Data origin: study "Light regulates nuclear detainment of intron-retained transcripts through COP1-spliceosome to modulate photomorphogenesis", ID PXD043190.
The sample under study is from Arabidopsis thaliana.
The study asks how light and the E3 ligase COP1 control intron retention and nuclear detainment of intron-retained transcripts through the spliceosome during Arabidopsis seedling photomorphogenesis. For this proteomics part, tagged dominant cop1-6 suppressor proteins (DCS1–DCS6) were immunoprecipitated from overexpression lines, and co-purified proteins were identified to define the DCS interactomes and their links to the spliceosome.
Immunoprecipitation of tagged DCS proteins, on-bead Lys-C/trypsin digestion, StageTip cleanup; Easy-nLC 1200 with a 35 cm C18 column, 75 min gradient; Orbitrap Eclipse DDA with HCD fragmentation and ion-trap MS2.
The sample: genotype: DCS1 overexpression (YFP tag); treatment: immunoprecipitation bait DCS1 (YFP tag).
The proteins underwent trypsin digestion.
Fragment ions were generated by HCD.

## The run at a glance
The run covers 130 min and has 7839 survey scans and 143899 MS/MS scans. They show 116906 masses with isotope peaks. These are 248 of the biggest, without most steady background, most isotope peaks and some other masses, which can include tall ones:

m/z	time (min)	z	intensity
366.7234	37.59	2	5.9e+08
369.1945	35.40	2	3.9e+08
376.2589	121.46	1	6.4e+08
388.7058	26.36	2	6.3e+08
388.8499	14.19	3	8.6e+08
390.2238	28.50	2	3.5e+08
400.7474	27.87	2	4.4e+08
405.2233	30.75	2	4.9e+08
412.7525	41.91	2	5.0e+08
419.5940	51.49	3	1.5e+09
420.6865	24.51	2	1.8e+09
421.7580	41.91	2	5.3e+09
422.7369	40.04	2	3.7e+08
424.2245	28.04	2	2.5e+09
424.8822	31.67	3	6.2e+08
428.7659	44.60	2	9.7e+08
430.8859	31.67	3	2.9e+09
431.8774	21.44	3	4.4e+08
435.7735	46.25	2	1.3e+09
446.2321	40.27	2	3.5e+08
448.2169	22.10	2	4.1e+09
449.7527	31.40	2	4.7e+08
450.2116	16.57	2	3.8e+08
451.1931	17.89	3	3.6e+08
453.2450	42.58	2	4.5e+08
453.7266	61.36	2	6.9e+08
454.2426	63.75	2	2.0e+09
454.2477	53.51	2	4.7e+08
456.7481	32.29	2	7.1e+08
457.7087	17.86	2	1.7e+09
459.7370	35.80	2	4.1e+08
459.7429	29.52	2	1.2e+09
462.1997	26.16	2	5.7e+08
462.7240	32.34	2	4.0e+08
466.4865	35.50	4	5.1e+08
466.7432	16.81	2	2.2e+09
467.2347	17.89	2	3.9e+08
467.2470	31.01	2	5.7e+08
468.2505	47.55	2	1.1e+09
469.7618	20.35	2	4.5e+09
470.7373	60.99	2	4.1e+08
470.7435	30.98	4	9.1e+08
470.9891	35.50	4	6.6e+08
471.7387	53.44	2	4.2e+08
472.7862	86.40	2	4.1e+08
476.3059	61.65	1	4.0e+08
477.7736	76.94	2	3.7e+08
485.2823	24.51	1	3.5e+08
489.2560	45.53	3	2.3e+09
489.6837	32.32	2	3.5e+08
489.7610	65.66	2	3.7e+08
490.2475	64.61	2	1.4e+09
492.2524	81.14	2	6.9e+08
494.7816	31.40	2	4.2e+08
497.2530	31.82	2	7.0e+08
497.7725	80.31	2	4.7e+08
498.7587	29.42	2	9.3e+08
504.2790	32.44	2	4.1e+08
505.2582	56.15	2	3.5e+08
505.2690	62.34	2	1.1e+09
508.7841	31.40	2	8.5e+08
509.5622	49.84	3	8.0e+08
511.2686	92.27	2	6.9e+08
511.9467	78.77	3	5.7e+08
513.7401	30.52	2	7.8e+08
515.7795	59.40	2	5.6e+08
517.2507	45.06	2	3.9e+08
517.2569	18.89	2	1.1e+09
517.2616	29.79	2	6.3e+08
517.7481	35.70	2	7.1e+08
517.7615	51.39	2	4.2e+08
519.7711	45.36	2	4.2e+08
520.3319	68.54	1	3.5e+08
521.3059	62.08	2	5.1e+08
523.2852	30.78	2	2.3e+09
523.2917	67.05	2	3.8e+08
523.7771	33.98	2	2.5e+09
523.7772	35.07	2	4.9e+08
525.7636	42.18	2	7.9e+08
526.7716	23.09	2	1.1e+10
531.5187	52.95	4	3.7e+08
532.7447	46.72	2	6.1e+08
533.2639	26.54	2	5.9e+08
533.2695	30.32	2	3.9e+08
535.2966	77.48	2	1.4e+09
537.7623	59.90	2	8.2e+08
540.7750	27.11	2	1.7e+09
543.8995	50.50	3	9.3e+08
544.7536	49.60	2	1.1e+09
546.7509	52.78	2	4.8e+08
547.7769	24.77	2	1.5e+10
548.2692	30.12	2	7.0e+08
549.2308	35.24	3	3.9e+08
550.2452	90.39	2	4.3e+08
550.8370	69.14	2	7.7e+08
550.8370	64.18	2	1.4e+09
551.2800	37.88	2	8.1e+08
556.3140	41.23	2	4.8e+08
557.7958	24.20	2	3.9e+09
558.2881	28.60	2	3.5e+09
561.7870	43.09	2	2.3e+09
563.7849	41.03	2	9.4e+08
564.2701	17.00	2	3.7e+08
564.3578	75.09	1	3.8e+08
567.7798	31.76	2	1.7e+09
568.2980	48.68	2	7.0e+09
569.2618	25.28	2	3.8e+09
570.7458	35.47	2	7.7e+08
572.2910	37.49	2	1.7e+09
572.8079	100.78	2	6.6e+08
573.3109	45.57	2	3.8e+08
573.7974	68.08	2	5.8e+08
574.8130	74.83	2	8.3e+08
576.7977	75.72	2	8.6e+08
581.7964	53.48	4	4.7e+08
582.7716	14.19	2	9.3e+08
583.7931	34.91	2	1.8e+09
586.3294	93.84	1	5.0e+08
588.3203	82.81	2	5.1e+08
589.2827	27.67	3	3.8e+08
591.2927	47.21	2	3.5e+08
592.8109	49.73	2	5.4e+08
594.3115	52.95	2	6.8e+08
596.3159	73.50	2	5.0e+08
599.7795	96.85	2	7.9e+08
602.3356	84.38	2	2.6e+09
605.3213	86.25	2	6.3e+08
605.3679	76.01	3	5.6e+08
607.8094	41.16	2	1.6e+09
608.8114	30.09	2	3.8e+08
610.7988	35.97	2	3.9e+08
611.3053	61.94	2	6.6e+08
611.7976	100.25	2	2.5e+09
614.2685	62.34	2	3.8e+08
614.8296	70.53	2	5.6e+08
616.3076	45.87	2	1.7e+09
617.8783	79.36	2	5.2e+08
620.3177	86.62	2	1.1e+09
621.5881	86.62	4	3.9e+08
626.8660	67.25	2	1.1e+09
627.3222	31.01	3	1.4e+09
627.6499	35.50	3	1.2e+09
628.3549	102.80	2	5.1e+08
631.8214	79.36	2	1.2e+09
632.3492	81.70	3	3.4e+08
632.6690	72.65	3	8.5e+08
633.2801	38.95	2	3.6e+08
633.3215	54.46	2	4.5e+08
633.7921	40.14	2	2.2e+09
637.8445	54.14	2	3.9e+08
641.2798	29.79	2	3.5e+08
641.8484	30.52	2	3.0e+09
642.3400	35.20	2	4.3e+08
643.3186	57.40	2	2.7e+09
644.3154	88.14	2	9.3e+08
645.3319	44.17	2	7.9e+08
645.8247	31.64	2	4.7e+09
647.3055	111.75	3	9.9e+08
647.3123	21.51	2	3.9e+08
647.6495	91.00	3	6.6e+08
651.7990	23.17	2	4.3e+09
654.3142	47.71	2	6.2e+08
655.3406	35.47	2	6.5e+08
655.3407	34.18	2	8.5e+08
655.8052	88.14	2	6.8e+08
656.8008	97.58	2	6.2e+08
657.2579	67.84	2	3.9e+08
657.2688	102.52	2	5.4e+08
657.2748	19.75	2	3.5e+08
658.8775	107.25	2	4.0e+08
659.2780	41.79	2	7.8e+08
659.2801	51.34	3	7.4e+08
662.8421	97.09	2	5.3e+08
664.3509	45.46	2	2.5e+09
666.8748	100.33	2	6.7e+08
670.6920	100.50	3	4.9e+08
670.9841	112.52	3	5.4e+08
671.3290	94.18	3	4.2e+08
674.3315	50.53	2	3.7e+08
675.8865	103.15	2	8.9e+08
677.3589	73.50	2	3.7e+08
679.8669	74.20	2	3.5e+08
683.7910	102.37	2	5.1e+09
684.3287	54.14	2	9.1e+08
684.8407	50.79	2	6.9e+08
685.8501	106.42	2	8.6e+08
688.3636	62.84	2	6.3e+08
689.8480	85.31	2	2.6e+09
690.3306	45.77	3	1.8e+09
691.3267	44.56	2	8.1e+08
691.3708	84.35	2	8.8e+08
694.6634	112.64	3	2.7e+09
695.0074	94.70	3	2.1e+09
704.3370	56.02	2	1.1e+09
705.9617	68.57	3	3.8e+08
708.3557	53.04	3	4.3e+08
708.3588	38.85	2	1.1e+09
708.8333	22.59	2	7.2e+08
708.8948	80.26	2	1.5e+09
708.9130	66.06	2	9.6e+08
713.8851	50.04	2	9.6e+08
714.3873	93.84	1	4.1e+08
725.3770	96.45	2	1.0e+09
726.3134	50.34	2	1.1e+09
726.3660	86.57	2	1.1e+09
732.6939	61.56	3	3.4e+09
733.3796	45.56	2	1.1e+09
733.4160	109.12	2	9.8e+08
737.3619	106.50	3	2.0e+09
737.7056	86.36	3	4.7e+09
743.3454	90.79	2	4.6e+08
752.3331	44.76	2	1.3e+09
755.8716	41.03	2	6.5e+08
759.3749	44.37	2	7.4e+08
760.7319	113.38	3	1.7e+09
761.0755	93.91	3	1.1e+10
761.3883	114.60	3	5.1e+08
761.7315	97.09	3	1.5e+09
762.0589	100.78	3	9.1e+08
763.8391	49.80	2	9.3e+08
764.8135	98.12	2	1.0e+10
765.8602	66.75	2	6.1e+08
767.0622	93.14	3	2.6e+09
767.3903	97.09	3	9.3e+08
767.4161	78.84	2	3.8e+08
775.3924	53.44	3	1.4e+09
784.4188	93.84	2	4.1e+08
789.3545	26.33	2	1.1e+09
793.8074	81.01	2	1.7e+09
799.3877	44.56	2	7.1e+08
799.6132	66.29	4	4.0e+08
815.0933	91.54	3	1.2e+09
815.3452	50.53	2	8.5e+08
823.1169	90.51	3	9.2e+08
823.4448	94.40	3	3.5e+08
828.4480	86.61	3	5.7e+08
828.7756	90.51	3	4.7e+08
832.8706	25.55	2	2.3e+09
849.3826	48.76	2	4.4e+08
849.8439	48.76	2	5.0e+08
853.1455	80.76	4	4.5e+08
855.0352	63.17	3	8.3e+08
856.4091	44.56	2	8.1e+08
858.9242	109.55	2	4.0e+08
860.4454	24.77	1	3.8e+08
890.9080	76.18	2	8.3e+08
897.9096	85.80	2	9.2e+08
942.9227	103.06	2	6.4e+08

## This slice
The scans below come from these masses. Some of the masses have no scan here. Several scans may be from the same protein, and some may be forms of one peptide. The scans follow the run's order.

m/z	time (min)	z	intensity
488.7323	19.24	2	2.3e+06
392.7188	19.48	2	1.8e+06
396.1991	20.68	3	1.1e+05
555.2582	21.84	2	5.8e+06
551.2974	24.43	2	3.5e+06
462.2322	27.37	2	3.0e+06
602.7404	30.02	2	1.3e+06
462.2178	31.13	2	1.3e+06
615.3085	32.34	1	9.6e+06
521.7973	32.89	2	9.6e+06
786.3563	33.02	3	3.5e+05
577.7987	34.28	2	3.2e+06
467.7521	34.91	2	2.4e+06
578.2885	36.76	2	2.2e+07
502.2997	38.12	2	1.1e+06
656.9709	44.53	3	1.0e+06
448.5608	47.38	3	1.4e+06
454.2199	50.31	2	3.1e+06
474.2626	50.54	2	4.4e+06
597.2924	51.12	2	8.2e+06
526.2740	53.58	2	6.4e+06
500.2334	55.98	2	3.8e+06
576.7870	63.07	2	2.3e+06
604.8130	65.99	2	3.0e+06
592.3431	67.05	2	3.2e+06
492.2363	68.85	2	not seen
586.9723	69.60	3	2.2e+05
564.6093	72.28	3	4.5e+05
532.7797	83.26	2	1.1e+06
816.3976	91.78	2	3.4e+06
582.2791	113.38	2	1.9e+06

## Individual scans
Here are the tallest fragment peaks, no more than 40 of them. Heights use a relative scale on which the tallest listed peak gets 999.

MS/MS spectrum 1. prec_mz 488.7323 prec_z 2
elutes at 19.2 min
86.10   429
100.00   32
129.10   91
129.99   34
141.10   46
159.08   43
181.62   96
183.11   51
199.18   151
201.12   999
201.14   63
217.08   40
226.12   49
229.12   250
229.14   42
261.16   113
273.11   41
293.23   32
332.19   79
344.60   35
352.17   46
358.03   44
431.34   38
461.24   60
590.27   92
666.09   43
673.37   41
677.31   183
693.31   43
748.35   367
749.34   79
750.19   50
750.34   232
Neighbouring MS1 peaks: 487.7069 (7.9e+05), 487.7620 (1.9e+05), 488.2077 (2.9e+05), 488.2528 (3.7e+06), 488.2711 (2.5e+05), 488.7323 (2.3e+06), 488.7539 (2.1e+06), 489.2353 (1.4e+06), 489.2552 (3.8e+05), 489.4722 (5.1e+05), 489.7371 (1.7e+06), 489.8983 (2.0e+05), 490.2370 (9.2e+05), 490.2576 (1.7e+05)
Sequences that fit:
1) IDASEEANK	0.45
2) DLASEEANK	0.45
Explained peaks (best match): 261.16 (y2); 332.19 (y3); 461.24 (y4); 677.31 (y6); 748.35 (y7); 229.12 (b2); 129.10 (y1-H2O); 201.12 (a2); 159.08 (AS internal); 217.08 (SE internal); 86.10 (imm. L/I)

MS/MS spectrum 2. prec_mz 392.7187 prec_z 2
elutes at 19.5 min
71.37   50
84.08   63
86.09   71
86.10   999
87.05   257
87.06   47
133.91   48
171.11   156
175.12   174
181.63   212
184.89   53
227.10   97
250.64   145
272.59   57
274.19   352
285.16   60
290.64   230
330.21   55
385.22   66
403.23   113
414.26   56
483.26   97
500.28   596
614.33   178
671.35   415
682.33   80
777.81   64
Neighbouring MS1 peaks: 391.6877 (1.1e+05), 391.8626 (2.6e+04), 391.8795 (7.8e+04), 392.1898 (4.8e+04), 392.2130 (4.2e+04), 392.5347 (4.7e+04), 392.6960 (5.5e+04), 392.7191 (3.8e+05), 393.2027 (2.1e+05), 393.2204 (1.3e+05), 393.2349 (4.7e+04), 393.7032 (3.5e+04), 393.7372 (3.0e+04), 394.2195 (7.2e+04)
Sequences that fit:
1) LGNPEVR	0.99
From: DNA gyrase subunit B, mitochondrial (GYRBM, Q94BZ7) (or a close relative)
Explained peaks: 175.12 (y1); 274.19 (y2); 403.23 (y3); 500.28 (y4); 250.64 (y4++); 614.33 (y5); 671.35 (y6); 171.11 (b2); 285.16 (b3); 385.22 (y3-H2O); 483.26 (y4-NH3); 227.10 (PE internal); 86.10 (imm. L/I); 87.05 (imm. N)

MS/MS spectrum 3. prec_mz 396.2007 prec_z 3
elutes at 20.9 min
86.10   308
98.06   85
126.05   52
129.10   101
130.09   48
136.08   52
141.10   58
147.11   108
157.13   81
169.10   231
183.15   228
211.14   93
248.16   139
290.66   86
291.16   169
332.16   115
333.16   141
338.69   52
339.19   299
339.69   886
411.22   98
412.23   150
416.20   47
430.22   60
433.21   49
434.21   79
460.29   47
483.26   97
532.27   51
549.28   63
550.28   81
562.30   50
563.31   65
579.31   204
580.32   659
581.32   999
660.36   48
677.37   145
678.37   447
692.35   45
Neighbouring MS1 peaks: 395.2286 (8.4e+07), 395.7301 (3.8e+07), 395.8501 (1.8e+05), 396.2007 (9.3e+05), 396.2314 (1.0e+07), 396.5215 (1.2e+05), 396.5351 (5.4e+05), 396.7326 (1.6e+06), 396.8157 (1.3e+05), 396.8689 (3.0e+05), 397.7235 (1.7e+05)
Sequences that fit:
1) AIM(ox)EEHTLAR	0.60
From: Cytochrome P450 98A3 (CYP98A3, O22203), if the peptide is right
Explained peaks: 460.29 (y4); 332.16 (b3); 580.32 (y5-NH3); 290.66 (y5-NH3++); 549.28 (y9-H2O++); 157.13 (a2); 86.10 (imm. L/I)

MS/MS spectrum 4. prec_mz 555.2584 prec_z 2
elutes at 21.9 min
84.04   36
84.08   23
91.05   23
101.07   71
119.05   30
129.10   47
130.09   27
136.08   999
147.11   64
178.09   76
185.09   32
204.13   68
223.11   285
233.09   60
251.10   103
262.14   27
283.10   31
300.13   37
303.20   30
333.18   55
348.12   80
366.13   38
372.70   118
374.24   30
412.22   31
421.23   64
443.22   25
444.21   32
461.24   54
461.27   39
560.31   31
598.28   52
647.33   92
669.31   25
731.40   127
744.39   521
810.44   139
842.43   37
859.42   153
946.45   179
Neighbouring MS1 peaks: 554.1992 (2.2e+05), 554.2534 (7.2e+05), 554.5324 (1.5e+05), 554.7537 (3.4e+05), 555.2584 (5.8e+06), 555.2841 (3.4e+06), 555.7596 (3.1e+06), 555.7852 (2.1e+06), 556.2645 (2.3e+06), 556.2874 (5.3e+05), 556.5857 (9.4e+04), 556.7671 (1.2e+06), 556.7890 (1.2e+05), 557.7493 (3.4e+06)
Sequences that fit:
1) YSDPSVQADK	0.99
From: Heat shock 70 kDa protein 4 (HSP70-4, Q9LHA8)
Explained peaks: 147.11 (y1); 262.14 (y2); 333.18 (y3); 461.24 (y4); 647.33 (y6); 744.39 (y7); 372.70 (y7++); 859.42 (y8); 946.45 (y9); 251.10 (b2); 366.13 (b3); 129.10 (y1-H2O); 130.09 (y1-NH3); 443.22 (y4-H2O); 444.21 (y4-NH3); 233.09 (b2-H2O); 348.12 (b3-H2O); 223.11 (a2); 185.09 (PS internal); 412.22 (PSVQ internal); 598.28 (PSVQAD internal); 84.04 (imm. Q-NH3); 84.08 (imm. K-NH3); 101.07 (imm. Q); 136.08 (imm. Y)

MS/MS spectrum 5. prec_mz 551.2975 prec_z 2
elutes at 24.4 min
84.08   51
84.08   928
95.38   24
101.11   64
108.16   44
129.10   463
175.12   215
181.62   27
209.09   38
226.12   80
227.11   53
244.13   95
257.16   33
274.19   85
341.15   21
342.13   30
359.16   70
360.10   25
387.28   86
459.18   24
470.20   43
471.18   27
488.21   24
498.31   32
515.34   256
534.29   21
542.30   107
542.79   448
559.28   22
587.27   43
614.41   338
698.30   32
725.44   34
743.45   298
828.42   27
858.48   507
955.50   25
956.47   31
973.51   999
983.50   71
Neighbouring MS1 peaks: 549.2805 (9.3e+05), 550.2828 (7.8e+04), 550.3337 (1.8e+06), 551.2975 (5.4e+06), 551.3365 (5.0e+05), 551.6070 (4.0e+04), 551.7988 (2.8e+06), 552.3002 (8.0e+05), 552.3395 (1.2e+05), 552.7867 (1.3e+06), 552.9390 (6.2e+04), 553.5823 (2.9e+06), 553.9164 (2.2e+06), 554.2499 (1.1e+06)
Sequences that fit:
1) KDDEVQIVR	0.99
From: Large ribosomal subunit protein uL24z (RPL26A, P51414)
Explained peaks: 175.12 (y1); 274.19 (y2); 387.28 (y3); 515.34 (y4); 614.41 (y5); 743.45 (y6); 858.48 (y7); 973.51 (y8); 244.13 (b2); 359.16 (b3); 488.21 (b4); 828.42 (b7); 257.16 (y2-NH3); 498.31 (y4-NH3); 725.44 (y6-H2O); 955.50 (y8-H2O); 226.12 (b2-H2O); 227.11 (b2-NH3); 341.15 (b3-H2O); 342.13 (b3-NH3); 470.20 (b4-H2O); 471.18 (b4-NH3); 101.11 (a1); 542.30 (prec-H2O++); 542.79 (prec-NH3++); 459.18 (DDEV internal); 84.08 (imm. K-NH3)

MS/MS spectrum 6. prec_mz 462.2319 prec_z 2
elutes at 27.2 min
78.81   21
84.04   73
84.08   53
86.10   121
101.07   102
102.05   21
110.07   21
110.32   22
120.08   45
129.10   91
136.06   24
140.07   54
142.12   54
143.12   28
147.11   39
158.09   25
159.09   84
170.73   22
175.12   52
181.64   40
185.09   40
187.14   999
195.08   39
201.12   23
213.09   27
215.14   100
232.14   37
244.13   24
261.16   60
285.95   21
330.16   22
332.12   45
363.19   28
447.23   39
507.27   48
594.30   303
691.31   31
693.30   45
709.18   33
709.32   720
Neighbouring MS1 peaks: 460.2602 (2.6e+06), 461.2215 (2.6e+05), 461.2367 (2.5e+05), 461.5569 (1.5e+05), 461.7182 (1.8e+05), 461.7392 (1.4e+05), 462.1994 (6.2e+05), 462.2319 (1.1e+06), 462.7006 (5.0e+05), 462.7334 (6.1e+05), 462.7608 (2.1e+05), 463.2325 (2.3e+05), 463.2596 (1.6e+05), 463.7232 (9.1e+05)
Sequences that fit:
1) TIDSFQGR	0.98
From: P-loop containing nucleoside triphosphate hydrolases superfamily protein (MEE13.8, F4K1G7)
Explained peaks: 175.12 (y1); 232.14 (y2); 507.27 (y4); 594.30 (y5); 709.32 (y6); 215.14 (b2); 330.16 (b3); 158.09 (y1-NH3); 691.31 (y6-H2O); 187.14 (a2); 84.04 (imm. Q-NH3); 86.10 (imm. L/I); 101.07 (imm. Q); 120.08 (imm. F)

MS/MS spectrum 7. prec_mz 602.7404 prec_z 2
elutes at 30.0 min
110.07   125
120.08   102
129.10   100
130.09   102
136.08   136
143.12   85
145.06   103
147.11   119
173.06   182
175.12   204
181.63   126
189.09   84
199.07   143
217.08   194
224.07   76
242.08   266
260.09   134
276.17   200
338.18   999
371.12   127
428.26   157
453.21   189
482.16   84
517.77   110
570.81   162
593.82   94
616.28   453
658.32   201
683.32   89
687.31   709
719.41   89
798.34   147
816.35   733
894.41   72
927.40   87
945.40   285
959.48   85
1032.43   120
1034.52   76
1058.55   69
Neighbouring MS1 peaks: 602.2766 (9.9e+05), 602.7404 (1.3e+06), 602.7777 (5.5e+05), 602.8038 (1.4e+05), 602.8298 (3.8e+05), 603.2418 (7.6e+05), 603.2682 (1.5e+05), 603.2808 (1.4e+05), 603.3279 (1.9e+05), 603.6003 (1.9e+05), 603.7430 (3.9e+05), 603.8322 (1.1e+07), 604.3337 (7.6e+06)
Sequences that fit:
1) DGSEEAYDYR	0.99
From: Protein NRT1/ PTR FAMILY 6.4 (NPF6.4, Q9LVE0)
Explained peaks: 175.12 (y1); 338.18 (y2); 453.21 (y3); 616.28 (y4); 687.31 (y5); 816.35 (y6); 945.40 (y7); 1032.43 (y8); 173.06 (b2); 260.09 (b3); 798.34 (y6-H2O); 242.08 (b3-H2O); 371.12 (b4-H2O); 145.06 (a2); 189.09 (SE-CO internal); 199.07 (SE-H2O internal); 217.08 (SE internal); 136.08 (imm. Y)

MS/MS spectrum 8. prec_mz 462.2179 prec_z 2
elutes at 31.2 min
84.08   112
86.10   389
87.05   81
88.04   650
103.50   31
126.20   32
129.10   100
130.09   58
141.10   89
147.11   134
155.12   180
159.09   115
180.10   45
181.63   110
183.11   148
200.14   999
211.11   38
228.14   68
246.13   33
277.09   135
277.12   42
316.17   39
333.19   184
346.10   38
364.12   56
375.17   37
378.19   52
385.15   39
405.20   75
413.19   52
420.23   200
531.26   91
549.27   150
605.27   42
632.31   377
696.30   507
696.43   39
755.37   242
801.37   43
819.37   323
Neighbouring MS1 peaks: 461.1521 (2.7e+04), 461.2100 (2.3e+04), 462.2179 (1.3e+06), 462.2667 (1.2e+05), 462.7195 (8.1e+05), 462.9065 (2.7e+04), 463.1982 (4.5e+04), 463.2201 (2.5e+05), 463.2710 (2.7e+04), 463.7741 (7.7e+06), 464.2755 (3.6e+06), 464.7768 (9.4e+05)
Sequences that fit:
1) NIM(ox)ESWK	0.99
From: P-loop containing nucleoside triphosphate hydrolases superfamily protein (MEE13.8, F4K1G7)
Explained peaks: 147.11 (y1); 333.19 (y2); 420.23 (y3); 549.27 (y4); 696.30 (y5); 405.20 (y6++); 228.14 (b2); 375.17 (b3); 129.10 (y1-H2O); 130.09 (y1-NH3); 316.17 (y2-NH3); 531.26 (y4-H2O); 632.31 (y5-CH4SO); 211.11 (b2-NH3); 87.05 (a1); 200.14 (a2); 277.09 (M(ox)E internal); 364.12 (M(ox)ES internal); 84.08 (imm. K-NH3); 86.10 (imm. L/I); 159.09 (imm. W)

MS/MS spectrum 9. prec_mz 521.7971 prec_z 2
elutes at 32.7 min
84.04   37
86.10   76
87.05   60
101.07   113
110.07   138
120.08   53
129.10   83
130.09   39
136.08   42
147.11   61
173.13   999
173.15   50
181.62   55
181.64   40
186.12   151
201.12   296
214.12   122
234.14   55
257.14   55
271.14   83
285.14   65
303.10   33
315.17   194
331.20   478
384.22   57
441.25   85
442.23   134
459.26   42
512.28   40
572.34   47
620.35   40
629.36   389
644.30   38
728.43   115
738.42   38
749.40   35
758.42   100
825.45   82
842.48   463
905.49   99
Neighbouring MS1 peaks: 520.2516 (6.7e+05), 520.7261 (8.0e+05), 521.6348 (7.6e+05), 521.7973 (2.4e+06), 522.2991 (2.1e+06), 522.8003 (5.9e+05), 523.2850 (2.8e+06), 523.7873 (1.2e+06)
Sequences that fit:
1) TVNVGIQPSK	0.99
From: Large ribosomal subunit protein uL24z (RPL26A, P51414)
Explained peaks: 147.11 (y1); 234.14 (y2); 331.20 (y3); 459.26 (y4); 572.34 (y5); 629.36 (y6); 728.43 (y7); 842.48 (y8); 201.12 (b2); 315.17 (b3); 129.10 (y1-H2O); 130.09 (y1-NH3); 441.25 (y4-H2O); 442.23 (y4-NH3); 825.45 (y8-NH3); 173.13 (a2); 186.12 (VN-CO internal); 214.12 (VN internal); 271.14 (NVG internal); 384.22 (NVGI internal); 84.04 (imm. Q-NH3); 86.10 (imm. L/I); 87.05 (imm. N); 101.07 (imm. Q)

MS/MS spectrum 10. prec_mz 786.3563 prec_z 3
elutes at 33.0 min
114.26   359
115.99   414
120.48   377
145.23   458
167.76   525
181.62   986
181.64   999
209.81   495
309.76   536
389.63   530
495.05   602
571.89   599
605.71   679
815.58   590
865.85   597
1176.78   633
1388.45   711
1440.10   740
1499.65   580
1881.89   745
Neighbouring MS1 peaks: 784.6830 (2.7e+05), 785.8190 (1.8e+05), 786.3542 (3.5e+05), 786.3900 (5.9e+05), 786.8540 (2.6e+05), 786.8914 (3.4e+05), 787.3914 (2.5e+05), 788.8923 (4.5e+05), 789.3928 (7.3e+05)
Sequences that fit: none found

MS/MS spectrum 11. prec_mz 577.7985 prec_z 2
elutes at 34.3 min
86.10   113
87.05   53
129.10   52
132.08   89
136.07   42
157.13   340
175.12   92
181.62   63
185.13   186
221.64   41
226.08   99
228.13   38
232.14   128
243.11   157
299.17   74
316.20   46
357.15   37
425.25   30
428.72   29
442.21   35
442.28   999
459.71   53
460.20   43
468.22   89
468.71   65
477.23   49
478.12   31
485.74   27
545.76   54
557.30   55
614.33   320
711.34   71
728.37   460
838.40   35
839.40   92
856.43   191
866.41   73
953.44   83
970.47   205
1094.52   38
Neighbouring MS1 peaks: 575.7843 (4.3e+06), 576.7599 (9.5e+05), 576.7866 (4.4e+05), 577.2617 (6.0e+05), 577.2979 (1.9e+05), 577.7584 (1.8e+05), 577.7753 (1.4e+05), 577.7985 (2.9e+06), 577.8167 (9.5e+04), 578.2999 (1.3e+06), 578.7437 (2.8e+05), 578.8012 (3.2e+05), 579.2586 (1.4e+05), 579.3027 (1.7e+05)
Sequences that fit:
1) ALNQNGDPLGR	0.99
From: P-loop containing nucleoside triphosphate hydrolases superfamily protein (MEE13.8, F4K1G7)
Explained peaks: 175.12 (y1); 232.14 (y2); 442.28 (y4); 557.30 (y5); 614.33 (y6); 728.37 (y7); 856.43 (y8); 428.72 (y8++); 970.47 (y9); 485.74 (y9++); 185.13 (b2); 299.17 (b3); 425.25 (y4-NH3); 711.34 (y7-NH3); 839.40 (y8-NH3); 953.44 (y9-NH3); 477.23 (y9-NH3++); 157.13 (a2); 228.13 (LN internal); 243.11 (NQ internal); 357.15 (NQN internal); 86.10 (imm. L/I); 87.05 (imm. N)

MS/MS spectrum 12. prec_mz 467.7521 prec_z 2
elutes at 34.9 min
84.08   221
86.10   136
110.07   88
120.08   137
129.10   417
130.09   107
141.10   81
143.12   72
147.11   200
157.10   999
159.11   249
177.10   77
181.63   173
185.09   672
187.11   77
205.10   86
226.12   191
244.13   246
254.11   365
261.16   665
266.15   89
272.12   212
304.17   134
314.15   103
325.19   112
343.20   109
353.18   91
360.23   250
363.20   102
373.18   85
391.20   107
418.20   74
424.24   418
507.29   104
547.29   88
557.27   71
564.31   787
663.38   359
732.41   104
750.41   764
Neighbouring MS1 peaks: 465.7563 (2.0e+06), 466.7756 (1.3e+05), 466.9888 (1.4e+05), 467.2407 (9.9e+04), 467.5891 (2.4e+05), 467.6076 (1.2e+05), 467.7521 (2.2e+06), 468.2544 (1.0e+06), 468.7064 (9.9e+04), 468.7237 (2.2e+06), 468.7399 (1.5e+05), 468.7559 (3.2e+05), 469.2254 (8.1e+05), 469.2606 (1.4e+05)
Sequences that fit:
1) SPSVGFVNK	0.99
From: Ubiquitin-conjugating enzyme E2 6 (UBC6, P42750)
Explained peaks: 147.11 (y1); 261.16 (y2); 360.23 (y3); 507.29 (y4); 564.31 (y5); 663.38 (y6); 750.41 (y7); 424.24 (y8++); 185.09 (b2); 272.12 (b3); 129.10 (y1-H2O); 130.09 (y1-NH3); 343.20 (y3-NH3); 547.29 (y5-NH3); 732.41 (y7-H2O); 254.11 (b3-H2O); 353.18 (b4-H2O); 157.10 (a2); 244.13 (a3); 159.11 (SV-CO internal); 177.10 (GF-CO internal); 187.11 (SV internal); 205.10 (GF internal); 304.17 (VGF internal); 391.20 (SVGF internal); 84.08 (imm. K-NH3); 120.08 (imm. F)

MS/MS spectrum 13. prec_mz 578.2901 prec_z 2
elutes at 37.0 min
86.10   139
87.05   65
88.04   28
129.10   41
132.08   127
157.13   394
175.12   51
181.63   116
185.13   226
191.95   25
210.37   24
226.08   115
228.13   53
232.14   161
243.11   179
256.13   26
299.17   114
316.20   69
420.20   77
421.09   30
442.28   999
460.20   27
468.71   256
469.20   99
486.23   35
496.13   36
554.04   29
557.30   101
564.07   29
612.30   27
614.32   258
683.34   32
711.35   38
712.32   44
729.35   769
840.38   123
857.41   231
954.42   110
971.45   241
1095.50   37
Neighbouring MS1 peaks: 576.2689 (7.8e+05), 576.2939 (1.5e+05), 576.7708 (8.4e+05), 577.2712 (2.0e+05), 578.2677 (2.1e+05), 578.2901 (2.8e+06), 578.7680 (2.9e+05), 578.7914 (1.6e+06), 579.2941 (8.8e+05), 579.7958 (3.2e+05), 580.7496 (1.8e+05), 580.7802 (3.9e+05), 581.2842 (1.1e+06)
Relative to scan 11, this peptide measures about 0.98 Da heavier. The peaks in common include that scan's b2, b3, y1, y2, y4, y5 and y6. Shifted by that mass, divided by the ion's charge: scan 11's y7 to 729.35, y8 to 857.41, y9 to 971.45, y9++ to 486.23.
Sequences that fit:
1) ALNQN(deam)GDPLGR	0.99
From: P-loop containing nucleoside triphosphate hydrolases superfamily protein (MEE13.8, F4K1G7)
Explained peaks: 175.12 (y1); 232.14 (y2); 442.28 (y4); 557.30 (y5); 614.32 (y6); 729.35 (y7); 857.41 (y8); 971.45 (y9); 486.23 (y9++); 185.13 (b2); 299.17 (b3); 712.32 (y7-NH3); 840.38 (y8-NH3); 420.20 (y8-H2O++); 954.42 (y9-NH3); 157.13 (a2); 228.13 (LN internal); 243.11 (NQ internal); 86.10 (imm. L/I); 87.05 (imm. N); 88.04 (imm. D)

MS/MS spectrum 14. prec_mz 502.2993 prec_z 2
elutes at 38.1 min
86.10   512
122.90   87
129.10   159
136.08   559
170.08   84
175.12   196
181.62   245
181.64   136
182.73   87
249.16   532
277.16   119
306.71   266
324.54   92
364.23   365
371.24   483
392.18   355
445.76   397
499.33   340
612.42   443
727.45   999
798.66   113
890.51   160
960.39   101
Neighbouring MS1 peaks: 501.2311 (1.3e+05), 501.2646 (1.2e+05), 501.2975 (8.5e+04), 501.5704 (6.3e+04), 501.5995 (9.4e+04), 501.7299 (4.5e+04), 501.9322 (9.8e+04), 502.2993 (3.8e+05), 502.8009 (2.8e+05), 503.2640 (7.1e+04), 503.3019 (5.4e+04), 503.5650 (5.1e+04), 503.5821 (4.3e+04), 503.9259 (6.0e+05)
Sequences that fit:
1) LYDIKPVR	0.99
From: Cytochrome P450 98A3 (CYP98A3, O22203)
Explained peaks: 175.12 (y1); 371.24 (y3); 499.33 (y4); 612.42 (y5); 306.71 (y5++); 727.45 (y6); 364.23 (y6++); 890.51 (y7); 445.76 (y7++); 277.16 (b2); 392.18 (b3); 249.16 (a2); 86.10 (imm. L/I); 136.08 (imm. Y)

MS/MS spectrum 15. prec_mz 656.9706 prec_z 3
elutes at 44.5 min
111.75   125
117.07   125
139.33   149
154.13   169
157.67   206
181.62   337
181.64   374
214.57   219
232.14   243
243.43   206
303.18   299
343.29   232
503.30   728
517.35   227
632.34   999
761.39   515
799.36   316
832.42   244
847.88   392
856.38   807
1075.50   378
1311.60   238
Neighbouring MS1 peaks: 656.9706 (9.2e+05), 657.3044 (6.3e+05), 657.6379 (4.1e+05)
Sequences that fit:
1) GSLNNGDHVENAEESLAGR	0.99
From: Lysine--tRNA ligase, cytoplasmic (At3g11710, Q9ZPI1)
Explained peaks: 232.14 (y2); 303.18 (y3); 503.30 (y5); 632.34 (y6); 761.39 (y7); 832.42 (y8); 1075.50 (y10); 799.36 (y15++); 856.38 (y16++); 847.88 (y16-NH3++); 117.07 (a2)

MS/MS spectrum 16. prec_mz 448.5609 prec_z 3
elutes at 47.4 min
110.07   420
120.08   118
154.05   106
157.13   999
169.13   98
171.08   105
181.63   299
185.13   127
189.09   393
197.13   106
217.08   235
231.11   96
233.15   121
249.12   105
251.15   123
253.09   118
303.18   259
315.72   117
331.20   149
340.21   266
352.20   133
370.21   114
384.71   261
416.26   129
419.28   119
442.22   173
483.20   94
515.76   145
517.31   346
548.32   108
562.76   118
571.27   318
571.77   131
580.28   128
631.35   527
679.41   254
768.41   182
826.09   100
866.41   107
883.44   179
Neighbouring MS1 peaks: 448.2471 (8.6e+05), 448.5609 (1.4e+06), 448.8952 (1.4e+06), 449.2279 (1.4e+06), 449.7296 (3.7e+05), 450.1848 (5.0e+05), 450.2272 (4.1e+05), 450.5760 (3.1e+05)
Sequences that fit:
1) AIEFDHNTIAGR	0.99
From: DNA gyrase subunit B, mitochondrial (GYRBM, Q94BZ7)
Explained peaks: 303.18 (y3); 416.26 (y4); 517.31 (y5); 631.35 (y6); 768.41 (y7); 384.71 (y7++); 883.44 (y8); 442.22 (y8++); 515.76 (y9++); 580.28 (y10++); 185.13 (b2); 866.41 (y8-NH3); 571.27 (y10-H2O++); 571.77 (y10-NH3++); 157.13 (a2); 253.09 (DH internal); 110.07 (imm. H); 120.08 (imm. F)

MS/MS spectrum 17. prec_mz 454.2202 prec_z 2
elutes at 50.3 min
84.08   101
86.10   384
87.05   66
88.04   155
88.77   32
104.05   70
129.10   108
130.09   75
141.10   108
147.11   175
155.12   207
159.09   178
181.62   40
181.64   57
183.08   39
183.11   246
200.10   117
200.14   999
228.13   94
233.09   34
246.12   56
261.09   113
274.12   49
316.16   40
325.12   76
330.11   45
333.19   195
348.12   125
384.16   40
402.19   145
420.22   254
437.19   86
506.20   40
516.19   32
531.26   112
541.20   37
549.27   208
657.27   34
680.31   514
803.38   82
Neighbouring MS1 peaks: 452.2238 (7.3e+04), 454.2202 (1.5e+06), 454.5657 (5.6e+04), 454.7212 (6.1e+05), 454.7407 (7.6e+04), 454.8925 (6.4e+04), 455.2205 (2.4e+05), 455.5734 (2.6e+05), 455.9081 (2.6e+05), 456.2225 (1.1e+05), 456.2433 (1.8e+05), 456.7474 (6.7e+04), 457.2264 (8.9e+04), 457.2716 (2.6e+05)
Compared with scan 8, the neutral mass is about 16.00 Da lighter. Recurring here: scan 8's b2, y1, y2, y3 and y4. Moved by the same mass: scan 8's y5 to 680.31.
Sequences that fit:
1) NIMESWK	0.98
From: P-loop containing nucleoside triphosphate hydrolases superfamily protein (MEE13.8, F4K1G7)
Explained peaks: 147.11 (y1); 333.19 (y2); 420.22 (y3); 549.27 (y4); 680.31 (y5); 228.13 (b2); 129.10 (y1-H2O); 130.09 (y1-NH3); 316.16 (y2-NH3); 531.26 (y4-H2O); 87.05 (a1); 200.14 (a2); 233.09 (ME-CO internal); 246.12 (SW-CO internal); 261.09 (ME internal); 274.12 (SW internal); 330.11 (MES-H2O internal); 348.12 (MES internal); 84.08 (imm. K-NH3); 86.10 (imm. L/I); 104.05 (imm. M); 159.09 (imm. W)

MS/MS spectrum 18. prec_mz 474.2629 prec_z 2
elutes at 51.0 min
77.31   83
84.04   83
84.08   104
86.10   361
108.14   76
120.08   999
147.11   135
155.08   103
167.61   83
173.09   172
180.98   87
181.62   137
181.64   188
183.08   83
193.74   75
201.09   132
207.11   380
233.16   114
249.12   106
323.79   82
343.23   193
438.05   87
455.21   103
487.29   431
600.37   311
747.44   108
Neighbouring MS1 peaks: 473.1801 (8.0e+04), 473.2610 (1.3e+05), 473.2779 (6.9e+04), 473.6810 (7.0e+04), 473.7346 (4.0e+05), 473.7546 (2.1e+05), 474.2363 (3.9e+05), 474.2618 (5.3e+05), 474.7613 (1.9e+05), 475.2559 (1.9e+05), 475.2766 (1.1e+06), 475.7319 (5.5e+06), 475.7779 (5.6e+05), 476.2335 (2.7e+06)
Sequences that fit:
1) EAFLGSPVK	0.99
From: Heat shock 70 kDa protein 4 (HSP70-4, Q9LHA8)
Explained peaks: 147.11 (y1); 343.23 (y3); 487.29 (y5); 600.37 (y6); 747.44 (y7); 201.09 (b2); 183.08 (b2-H2O); 173.09 (a2); 84.04 (imm. E-H2O); 84.08 (imm. K-NH3); 86.10 (imm. L/I); 120.08 (imm. F)

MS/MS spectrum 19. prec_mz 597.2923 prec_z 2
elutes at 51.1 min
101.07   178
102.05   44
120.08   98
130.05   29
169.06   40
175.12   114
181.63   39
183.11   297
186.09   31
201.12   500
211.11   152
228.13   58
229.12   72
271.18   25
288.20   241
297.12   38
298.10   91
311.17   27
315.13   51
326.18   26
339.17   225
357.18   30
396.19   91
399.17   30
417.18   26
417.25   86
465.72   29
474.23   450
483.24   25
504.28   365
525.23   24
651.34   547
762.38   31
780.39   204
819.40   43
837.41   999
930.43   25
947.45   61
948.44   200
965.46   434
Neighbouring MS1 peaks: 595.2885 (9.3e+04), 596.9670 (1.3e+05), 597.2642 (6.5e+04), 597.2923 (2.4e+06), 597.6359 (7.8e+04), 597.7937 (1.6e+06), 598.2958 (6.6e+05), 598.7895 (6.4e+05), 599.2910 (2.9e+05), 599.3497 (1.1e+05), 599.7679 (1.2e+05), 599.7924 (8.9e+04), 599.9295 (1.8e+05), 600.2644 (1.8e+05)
Sequences that fit:
1) EVQGEFSELR	0.99
From: P-loop containing nucleoside triphosphate hydrolases superfamily protein (MEE13.8, F4K1G7)
Explained peaks: 175.12 (y1); 288.20 (y2); 417.25 (y3); 504.28 (y4); 651.34 (y5); 326.18 (y5++); 780.39 (y6); 837.41 (y7); 965.46 (y8); 483.24 (y8++); 229.12 (b2); 357.18 (b3); 271.18 (y2-NH3); 762.38 (y6-H2O); 819.40 (y7-H2O); 947.45 (y8-H2O); 948.44 (y8-NH3); 474.23 (y8-H2O++); 211.11 (b2-H2O); 339.17 (b3-H2O); 396.19 (b4-H2O); 525.23 (b5-H2O); 102.05 (a1); 201.12 (a2); 186.09 (QG internal); 228.13 (VQ internal); 297.12 (QGE-H2O internal); 315.13 (QGE internal); 101.07 (imm. Q); 120.08 (imm. F)

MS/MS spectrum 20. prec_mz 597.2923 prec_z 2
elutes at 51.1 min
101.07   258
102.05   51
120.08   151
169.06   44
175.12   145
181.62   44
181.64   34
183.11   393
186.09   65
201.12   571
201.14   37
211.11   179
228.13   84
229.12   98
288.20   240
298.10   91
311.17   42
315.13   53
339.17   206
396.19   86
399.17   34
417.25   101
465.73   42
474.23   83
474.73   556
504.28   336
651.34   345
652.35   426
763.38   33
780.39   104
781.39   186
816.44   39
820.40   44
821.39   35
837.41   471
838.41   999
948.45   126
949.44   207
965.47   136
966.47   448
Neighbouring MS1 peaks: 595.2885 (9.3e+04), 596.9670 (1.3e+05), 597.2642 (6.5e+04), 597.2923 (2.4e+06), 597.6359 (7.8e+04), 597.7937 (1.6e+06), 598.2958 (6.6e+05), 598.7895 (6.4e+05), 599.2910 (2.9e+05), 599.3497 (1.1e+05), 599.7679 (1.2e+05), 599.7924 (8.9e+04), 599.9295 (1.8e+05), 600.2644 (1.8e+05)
Same precursor as scan 19 and at about the same time. The peaks in common include scan 19's y1, y2, y3, y4, y5, y6, y7 and y8.
Sequences that fit:
1) EVQGEFSELR	0.99
From: P-loop containing nucleoside triphosphate hydrolases superfamily protein (MEE13.8, F4K1G7)
Explained peaks: 175.12 (y1); 288.20 (y2); 417.25 (y3); 504.28 (y4); 651.34 (y5); 780.39 (y6); 837.41 (y7); 965.47 (y8); 229.12 (b2); 948.45 (y8-NH3); 474.23 (y8-H2O++); 211.11 (b2-H2O); 339.17 (b3-H2O); 396.19 (b4-H2O); 102.05 (a1); 201.12 (a2); 186.09 (QG internal); 228.13 (VQ internal); 315.13 (QGE internal); 101.07 (imm. Q); 120.08 (imm. F)

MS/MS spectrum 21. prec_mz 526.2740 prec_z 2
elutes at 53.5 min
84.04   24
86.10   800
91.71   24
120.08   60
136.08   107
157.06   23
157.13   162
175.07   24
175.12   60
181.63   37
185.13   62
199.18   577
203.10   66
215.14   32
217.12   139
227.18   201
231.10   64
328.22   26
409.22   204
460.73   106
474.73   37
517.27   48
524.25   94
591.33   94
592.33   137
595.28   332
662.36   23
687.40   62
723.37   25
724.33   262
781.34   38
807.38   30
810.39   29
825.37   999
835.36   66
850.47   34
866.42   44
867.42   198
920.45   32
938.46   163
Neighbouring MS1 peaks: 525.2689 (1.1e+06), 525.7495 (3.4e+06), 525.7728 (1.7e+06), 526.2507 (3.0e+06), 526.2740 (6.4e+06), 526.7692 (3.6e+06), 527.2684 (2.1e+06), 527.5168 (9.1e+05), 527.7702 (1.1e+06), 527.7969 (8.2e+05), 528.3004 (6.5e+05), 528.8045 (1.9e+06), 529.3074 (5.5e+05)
Sequences that fit:
1) ILTEADFSR	0.99
From: Cytochrome P450 98A3 (CYP98A3, O22203)
Explained peaks: 175.12 (y1); 409.22 (y3); 524.25 (y4); 595.28 (y5); 724.33 (y6); 825.37 (y7); 938.46 (y8); 227.18 (b2); 328.22 (b3); 920.45 (y8-H2O); 460.73 (y8-H2O++); 199.18 (a2); 517.27 (prec-H2O++); 203.10 (TE-CO internal); 215.14 (LT internal); 231.10 (TE internal); 84.04 (imm. E-H2O); 86.10 (imm. L/I); 120.08 (imm. F)

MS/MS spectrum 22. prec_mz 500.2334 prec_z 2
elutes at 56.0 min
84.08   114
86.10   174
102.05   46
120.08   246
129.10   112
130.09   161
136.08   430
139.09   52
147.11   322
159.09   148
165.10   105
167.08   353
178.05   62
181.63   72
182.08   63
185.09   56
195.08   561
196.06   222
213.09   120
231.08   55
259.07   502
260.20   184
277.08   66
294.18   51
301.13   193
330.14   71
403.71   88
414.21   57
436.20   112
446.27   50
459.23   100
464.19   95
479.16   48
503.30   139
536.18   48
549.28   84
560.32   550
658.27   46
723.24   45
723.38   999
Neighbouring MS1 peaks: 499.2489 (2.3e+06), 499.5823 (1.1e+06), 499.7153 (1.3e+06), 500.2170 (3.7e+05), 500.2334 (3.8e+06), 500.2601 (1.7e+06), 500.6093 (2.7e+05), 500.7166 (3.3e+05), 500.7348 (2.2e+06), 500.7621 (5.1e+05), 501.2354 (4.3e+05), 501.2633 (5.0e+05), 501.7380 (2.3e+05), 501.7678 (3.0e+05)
Sequences that fit:
1) EM(ox)YGGWLK	0.99
From: P-loop containing nucleoside triphosphate hydrolases superfamily protein (MEE13.8, F4K1G7)
Explained peaks: 147.11 (y1); 260.20 (y2); 446.27 (y3); 503.30 (y4); 560.32 (y5); 723.38 (y6); 277.08 (b2); 129.10 (y1-H2O); 130.09 (y1-NH3); 213.09 (b2-CH4SO); 259.07 (b2-H2O); 479.16 (b4-H2O); 536.18 (b5-H2O); 102.05 (a1); 301.13 (GGW internal); 414.21 (GGWL internal); 464.19 (YGGW internal); 84.08 (imm. K-NH3); 86.10 (imm. L/I); 136.08 (imm. Y); 159.09 (imm. W)

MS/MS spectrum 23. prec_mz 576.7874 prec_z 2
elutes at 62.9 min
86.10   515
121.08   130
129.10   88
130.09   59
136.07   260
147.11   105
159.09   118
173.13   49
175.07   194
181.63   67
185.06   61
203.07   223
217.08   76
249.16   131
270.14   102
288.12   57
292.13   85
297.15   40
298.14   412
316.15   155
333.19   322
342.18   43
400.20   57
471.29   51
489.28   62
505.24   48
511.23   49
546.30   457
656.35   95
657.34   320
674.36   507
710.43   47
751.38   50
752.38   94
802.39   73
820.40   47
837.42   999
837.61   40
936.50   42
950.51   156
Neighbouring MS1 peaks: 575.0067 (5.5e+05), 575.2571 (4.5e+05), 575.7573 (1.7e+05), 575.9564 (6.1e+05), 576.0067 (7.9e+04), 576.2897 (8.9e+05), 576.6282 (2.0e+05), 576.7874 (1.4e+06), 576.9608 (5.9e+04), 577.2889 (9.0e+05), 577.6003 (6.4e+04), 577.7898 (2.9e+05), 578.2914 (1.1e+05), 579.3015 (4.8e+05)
Sequences that fit:
1) DSLYQGGVWK	0.99
From: Ubiquitin-conjugating enzyme E2 6 (UBC6, P42750) (or a close relative)
Explained peaks: 147.11 (y1); 333.19 (y2); 489.28 (y4); 546.30 (y5); 674.36 (y6); 837.42 (y7); 950.51 (y8); 203.07 (b2); 316.15 (b3); 129.10 (y1-H2O); 130.09 (y1-NH3); 657.34 (y6-NH3); 185.06 (b2-H2O); 298.14 (b3-H2O); 175.07 (a2); 292.13 (YQ internal); 342.18 (QGGV internal); 400.20 (GGVW internal); 86.10 (imm. L/I); 136.07 (imm. Y); 159.09 (imm. W)

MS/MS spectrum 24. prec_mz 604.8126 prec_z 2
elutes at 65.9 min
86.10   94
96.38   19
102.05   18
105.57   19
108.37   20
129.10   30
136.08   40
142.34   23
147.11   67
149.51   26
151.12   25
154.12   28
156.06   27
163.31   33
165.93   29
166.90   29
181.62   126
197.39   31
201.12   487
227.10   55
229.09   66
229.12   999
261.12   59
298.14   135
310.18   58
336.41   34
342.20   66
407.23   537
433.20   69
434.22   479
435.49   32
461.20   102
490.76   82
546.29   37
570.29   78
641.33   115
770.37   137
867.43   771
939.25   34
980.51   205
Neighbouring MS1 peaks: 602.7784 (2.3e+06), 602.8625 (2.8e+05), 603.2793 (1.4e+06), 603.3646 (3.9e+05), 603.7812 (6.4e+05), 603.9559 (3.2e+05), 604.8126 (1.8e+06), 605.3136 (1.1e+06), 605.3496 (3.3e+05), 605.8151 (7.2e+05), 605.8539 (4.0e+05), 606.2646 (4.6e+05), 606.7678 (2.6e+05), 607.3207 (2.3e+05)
Sequences that fit:
1) VELPEAYPYK	0.99
From: Ubiquitin-conjugating enzyme E2 6 (UBC6, P42750)
Explained peaks: 147.11 (y1); 310.18 (y2); 407.23 (y3); 570.29 (y4); 641.33 (y5); 770.37 (y6); 867.43 (y7); 434.22 (y7++); 980.51 (y8); 490.76 (y8++); 229.12 (b2); 342.20 (b3); 129.10 (y1-H2O); 201.12 (a2); 227.10 (PE internal); 261.12 (YP internal); 298.14 (PEA internal); 461.20 (PEAY internal); 86.10 (imm. L/I); 102.05 (imm. E); 136.08 (imm. Y)

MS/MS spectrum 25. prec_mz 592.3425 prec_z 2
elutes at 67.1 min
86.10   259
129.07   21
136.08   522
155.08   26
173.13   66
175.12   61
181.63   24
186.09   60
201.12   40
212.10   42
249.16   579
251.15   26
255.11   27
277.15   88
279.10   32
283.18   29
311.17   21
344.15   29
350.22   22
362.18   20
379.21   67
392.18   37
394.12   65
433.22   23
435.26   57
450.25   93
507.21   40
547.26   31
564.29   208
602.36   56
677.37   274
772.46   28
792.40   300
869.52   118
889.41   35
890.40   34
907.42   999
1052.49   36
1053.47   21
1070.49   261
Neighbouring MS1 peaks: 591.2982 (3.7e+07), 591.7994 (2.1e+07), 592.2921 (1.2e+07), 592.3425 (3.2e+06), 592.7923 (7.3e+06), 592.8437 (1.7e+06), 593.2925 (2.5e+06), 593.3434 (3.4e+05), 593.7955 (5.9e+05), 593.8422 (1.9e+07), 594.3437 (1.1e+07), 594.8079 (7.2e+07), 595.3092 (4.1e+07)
Sequences that fit:
1) SLNPGIGTIGVR	0.90
From: Threonylcarbamoyl-AMP synthase (MUP24.1, F4K0E6)
Explained peaks: 175.12 (y1); 602.36 (y6); 869.52 (y9); 435.26 (y9++); 201.12 (b2); 173.13 (a2); 86.10 (imm. L/I)
Likely co-fragmented peptide: LYDDLNAGFR (2+, m/z 592.29): 277.15 (b2); 379.21 (y3); 392.18 (b3); 450.25 (y4); 507.21 (b4); 564.29 (y5); 677.37 (y6); 792.40 (y7); 907.42 (y8); 1070.49 (y9)

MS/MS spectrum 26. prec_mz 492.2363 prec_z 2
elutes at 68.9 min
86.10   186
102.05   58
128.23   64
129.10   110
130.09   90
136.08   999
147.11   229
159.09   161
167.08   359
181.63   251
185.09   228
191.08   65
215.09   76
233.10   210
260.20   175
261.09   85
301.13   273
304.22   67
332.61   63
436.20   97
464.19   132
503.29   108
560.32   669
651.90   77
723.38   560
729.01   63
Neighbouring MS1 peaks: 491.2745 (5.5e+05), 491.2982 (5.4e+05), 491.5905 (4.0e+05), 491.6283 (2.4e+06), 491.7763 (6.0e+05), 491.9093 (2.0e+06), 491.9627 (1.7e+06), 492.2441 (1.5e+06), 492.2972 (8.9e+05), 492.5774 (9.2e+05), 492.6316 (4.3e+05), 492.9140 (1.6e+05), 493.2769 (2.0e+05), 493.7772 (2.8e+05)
Compared with scan 22, the neutral mass is about 15.99 Da lighter. Recurring here: scan 22's y1, y2, y4, y5 and y6. Moved by the same mass: that scan's b2 to 261.09.
Sequences that fit:
1) EMYGGWLK	0.99
From: P-loop containing nucleoside triphosphate hydrolases superfamily protein (MEE13.8, F4K1G7)
Explained peaks: 147.11 (y1); 260.20 (y2); 503.29 (y4); 560.32 (y5); 723.38 (y6); 261.09 (b2); 129.10 (y1-H2O); 130.09 (y1-NH3); 102.05 (a1); 233.10 (a2); 301.13 (GGW internal); 464.19 (YGGW internal); 86.10 (imm. L/I); 136.08 (imm. Y); 159.09 (imm. W)

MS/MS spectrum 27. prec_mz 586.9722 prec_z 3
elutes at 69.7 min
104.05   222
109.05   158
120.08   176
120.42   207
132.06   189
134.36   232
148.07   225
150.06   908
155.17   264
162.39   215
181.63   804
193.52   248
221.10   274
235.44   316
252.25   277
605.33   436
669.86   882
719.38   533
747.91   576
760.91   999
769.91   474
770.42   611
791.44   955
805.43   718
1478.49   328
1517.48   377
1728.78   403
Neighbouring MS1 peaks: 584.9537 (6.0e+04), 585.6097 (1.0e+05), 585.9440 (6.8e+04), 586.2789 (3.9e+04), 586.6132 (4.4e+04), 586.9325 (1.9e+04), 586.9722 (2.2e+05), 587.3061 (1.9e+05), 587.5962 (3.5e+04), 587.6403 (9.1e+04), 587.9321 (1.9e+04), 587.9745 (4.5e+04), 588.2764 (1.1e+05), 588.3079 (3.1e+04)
Sequences that fit:
1) LESLRPIREDEVTAM	0.90
From: Cytochrome P450 98A3 (CYP98A3, O22203)
Explained peaks: 150.06 (y1); 221.10 (y2); 605.33 (b10++); 669.86 (b11++); 719.38 (b12++); 769.91 (b13++); 805.43 (b14++); 760.91 (b13-H2O++); 104.05 (imm. M)

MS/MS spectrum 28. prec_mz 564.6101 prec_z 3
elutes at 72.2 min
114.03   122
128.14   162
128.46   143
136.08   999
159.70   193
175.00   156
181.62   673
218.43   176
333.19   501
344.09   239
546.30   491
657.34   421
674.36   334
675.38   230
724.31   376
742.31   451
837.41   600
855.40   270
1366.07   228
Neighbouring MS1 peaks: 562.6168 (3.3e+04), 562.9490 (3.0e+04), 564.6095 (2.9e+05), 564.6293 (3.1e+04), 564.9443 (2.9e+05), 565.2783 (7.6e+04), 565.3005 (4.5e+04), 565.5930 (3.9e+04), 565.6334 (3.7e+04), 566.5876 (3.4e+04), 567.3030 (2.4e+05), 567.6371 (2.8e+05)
Relative to scan 23, the neutral mass is about 539.25 Da heavier. The peaks in common include scan 23's y2, y5, y6 and y7. Moved by the same mass: scan 23's b2 to 742.31 (b7 here), b3 to 855.40 (b8 here).
Sequences that fit:
1) FHGPTDSLYQGGVWK	0.90
From: Ubiquitin-conjugating enzyme E2 6 (UBC6, P42750)
Explained peaks: 333.19 (y2); 546.30 (y5); 674.36 (y6); 837.41 (y7); 742.31 (b7); 855.40 (b8); 657.34 (y6-NH3); 724.31 (b7-H2O); 136.08 (imm. Y)

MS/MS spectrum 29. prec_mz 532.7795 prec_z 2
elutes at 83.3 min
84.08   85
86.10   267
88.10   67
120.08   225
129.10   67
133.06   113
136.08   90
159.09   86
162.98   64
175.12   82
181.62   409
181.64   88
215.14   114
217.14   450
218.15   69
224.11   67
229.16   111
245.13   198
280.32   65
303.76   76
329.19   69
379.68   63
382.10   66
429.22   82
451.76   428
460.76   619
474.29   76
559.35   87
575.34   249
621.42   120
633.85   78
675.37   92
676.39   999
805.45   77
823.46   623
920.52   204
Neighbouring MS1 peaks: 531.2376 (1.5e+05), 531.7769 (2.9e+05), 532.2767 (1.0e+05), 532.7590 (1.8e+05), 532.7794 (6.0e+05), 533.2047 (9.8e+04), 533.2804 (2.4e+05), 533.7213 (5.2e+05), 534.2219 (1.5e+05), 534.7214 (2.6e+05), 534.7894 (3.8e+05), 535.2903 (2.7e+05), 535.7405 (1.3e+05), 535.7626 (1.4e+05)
Sequences that fit:
1) GSPFTTIWR	0.99
From: Protein NRT1/ PTR FAMILY 6.4 (NPF6.4, Q9LVE0)
Explained peaks: 175.12 (y1); 474.29 (y3); 575.34 (y4); 676.39 (y5); 823.46 (y6); 920.52 (y7); 460.76 (y7++); 805.45 (y6-H2O); 451.76 (y7-H2O++); 224.11 (b3-H2O); 217.14 (PF-CO internal); 245.13 (PF internal); 86.10 (imm. L/I); 120.08 (imm. F); 159.09 (imm. W)

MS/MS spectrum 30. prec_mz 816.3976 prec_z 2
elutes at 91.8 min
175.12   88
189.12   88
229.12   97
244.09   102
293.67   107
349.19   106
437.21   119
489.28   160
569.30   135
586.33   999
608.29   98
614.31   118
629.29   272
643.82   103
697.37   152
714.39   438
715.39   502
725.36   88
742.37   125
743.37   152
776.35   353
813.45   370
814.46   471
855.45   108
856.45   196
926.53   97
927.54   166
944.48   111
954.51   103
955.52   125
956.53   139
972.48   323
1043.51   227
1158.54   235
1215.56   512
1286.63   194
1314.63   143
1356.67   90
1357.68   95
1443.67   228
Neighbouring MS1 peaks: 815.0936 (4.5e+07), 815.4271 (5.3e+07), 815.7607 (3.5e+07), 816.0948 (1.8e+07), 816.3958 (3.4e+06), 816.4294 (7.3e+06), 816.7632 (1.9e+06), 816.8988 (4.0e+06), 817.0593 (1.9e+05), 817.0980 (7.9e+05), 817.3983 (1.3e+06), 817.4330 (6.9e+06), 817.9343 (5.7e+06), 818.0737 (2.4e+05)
Sequences that fit:
1) ERLDDFPVADGVEVA	0.99
From: P-loop containing nucleoside triphosphate hydrolases superfamily protein (MEE13.8, F4K1G7)
Explained peaks: 189.12 (y2); 629.29 (b5); 776.35 (b6); 437.21 (b7++); 972.48 (b8); 1043.51 (b9); 1158.54 (b10); 1215.56 (b11); 608.29 (b11++); 1314.63 (b12); 1443.67 (b13); 944.48 (a8); 1286.63 (a12); 244.09 (ADG internal)

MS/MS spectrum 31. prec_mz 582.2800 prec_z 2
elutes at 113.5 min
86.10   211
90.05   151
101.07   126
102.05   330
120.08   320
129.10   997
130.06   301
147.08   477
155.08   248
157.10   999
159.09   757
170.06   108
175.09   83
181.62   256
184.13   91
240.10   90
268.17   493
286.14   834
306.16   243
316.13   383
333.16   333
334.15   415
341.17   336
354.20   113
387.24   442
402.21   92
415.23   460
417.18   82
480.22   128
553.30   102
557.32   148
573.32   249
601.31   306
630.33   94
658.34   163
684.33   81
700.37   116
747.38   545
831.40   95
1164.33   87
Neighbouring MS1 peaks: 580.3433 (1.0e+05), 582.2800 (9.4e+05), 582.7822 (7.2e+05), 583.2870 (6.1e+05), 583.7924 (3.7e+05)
Sequences that fit:
1) GVEMPGLFWGA	0.99
From: Elongation factor 1-beta 2 (At5g19510, Q9SCX3)
Explained peaks: 90.05 (y1); 147.08 (y2); 333.16 (y3); 480.22 (y4); 747.38 (y7); 157.10 (b2); 286.14 (b3); 417.18 (b4); 684.33 (b7); 831.40 (b8); 129.10 (a2); 155.08 (PG internal); 268.17 (PGL internal); 306.16 (FW-CO internal); 334.15 (FW internal); 415.23 (PGLF internal); 601.31 (PGLFW internal); 86.10 (imm. L/I); 102.05 (imm. E); 120.08 (imm. F); 159.09 (imm. W)

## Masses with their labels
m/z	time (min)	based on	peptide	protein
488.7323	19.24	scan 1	IDASEEANK (only a guess)	-
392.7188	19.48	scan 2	LGNPEVR	GYRBM (or a close relative)
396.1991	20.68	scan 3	AIM(ox)EEHTLAR (uncertain)	CYP98A3, if the peptide is right
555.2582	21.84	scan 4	YSDPSVQADK	HSP70-4
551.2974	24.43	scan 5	KDDEVQIVR	RPL26A
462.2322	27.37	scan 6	TIDSFQGR	MEE13.8
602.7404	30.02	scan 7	DGSEEAYDYR	NPF6.4
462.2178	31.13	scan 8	NIM(ox)ESWK	MEE13.8
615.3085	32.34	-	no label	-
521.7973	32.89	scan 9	TVNVGIQPSK	RPL26A
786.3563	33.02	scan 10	no label	-
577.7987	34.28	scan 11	ALNQNGDPLGR	MEE13.8
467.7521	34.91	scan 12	SPSVGFVNK	UBC6
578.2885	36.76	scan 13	ALNQN(deam)GDPLGR	MEE13.8
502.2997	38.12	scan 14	LYDIKPVR	CYP98A3
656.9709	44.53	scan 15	GSLNNGDHVENAEESLAGR	At3g11710
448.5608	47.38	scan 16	AIEFDHNTIAGR	GYRBM
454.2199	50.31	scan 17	NIMESWK	MEE13.8
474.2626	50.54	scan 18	EAFLGSPVK	HSP70-4
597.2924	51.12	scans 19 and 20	EVQGEFSELR	MEE13.8
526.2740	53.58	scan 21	ILTEADFSR	CYP98A3
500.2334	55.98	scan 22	EM(ox)YGGWLK	MEE13.8
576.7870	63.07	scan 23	DSLYQGGVWK	UBC6 (or a close relative)
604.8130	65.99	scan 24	VELPEAYPYK	UBC6
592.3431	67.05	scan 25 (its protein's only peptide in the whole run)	SLNPGIGTIGVR	MUP24.1 (rests on one peptide)
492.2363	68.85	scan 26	EMYGGWLK	MEE13.8
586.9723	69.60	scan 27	LESLRPIREDEVTAM	CYP98A3
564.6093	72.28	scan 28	FHGPTDSLYQGGVWK	UBC6
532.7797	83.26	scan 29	GSPFTTIWR	NPF6.4
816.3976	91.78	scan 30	ERLDDFPVADGVEVA	MEE13.8
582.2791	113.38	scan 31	GVEMPGLFWGA	At5g19510

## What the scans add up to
- Scans 2 and 16: 2 peptides of DNA gyrase subunit B, mitochondrial (GYRBM, Q94BZ7). These scans cover residues 270-281 and 435-441 of its 732 residues. 1 of the peptides could also come from a close relative.
- Scans 4 and 18: 2 peptides of Heat shock 70 kDa protein 4 (HSP70-4, Q9LHA8). These scans cover residues 81-90 and 136-144 of its 650 residues.
- Scans 5 and 9: 2 peptides of Large ribosomal subunit protein uL24z (RPL26A, P51414). These scans cover residues 51-59 and 93-102 of its 146 residues.
- Scans 6, 8, 11, 13, 17, 19, 20, 22, 26 and 30: 6 peptides of P-loop containing nucleoside triphosphate hydrolases superfamily protein (MEE13.8, F4K1G7). These scans cover residues 106-116, 142-151, 210-216, 748-755 and 850-872 of its 961 residues.
- Scans 7 and 29: 2 peptides of Protein NRT1/ PTR FAMILY 6.4 (NPF6.4, Q9LVE0). These scans cover residues 12-21 and 253-261 of its 590 residues.
- Scans 12, 23, 24 and 28: 4 peptides of Ubiquitin-conjugating enzyme E2 6 (UBC6, P42750). These scans cover residues 36-50 and 53-71 of its 183 residues. 1 of the peptides could also come from a close relative.
- Scans 14, 21 and 27: 3 peptides of Cytochrome P450 98A3 (CYP98A3, O22203). These scans cover residues 40-47, 136-150 and 338-346 of its 508 residues. Scan 3 may belong here too.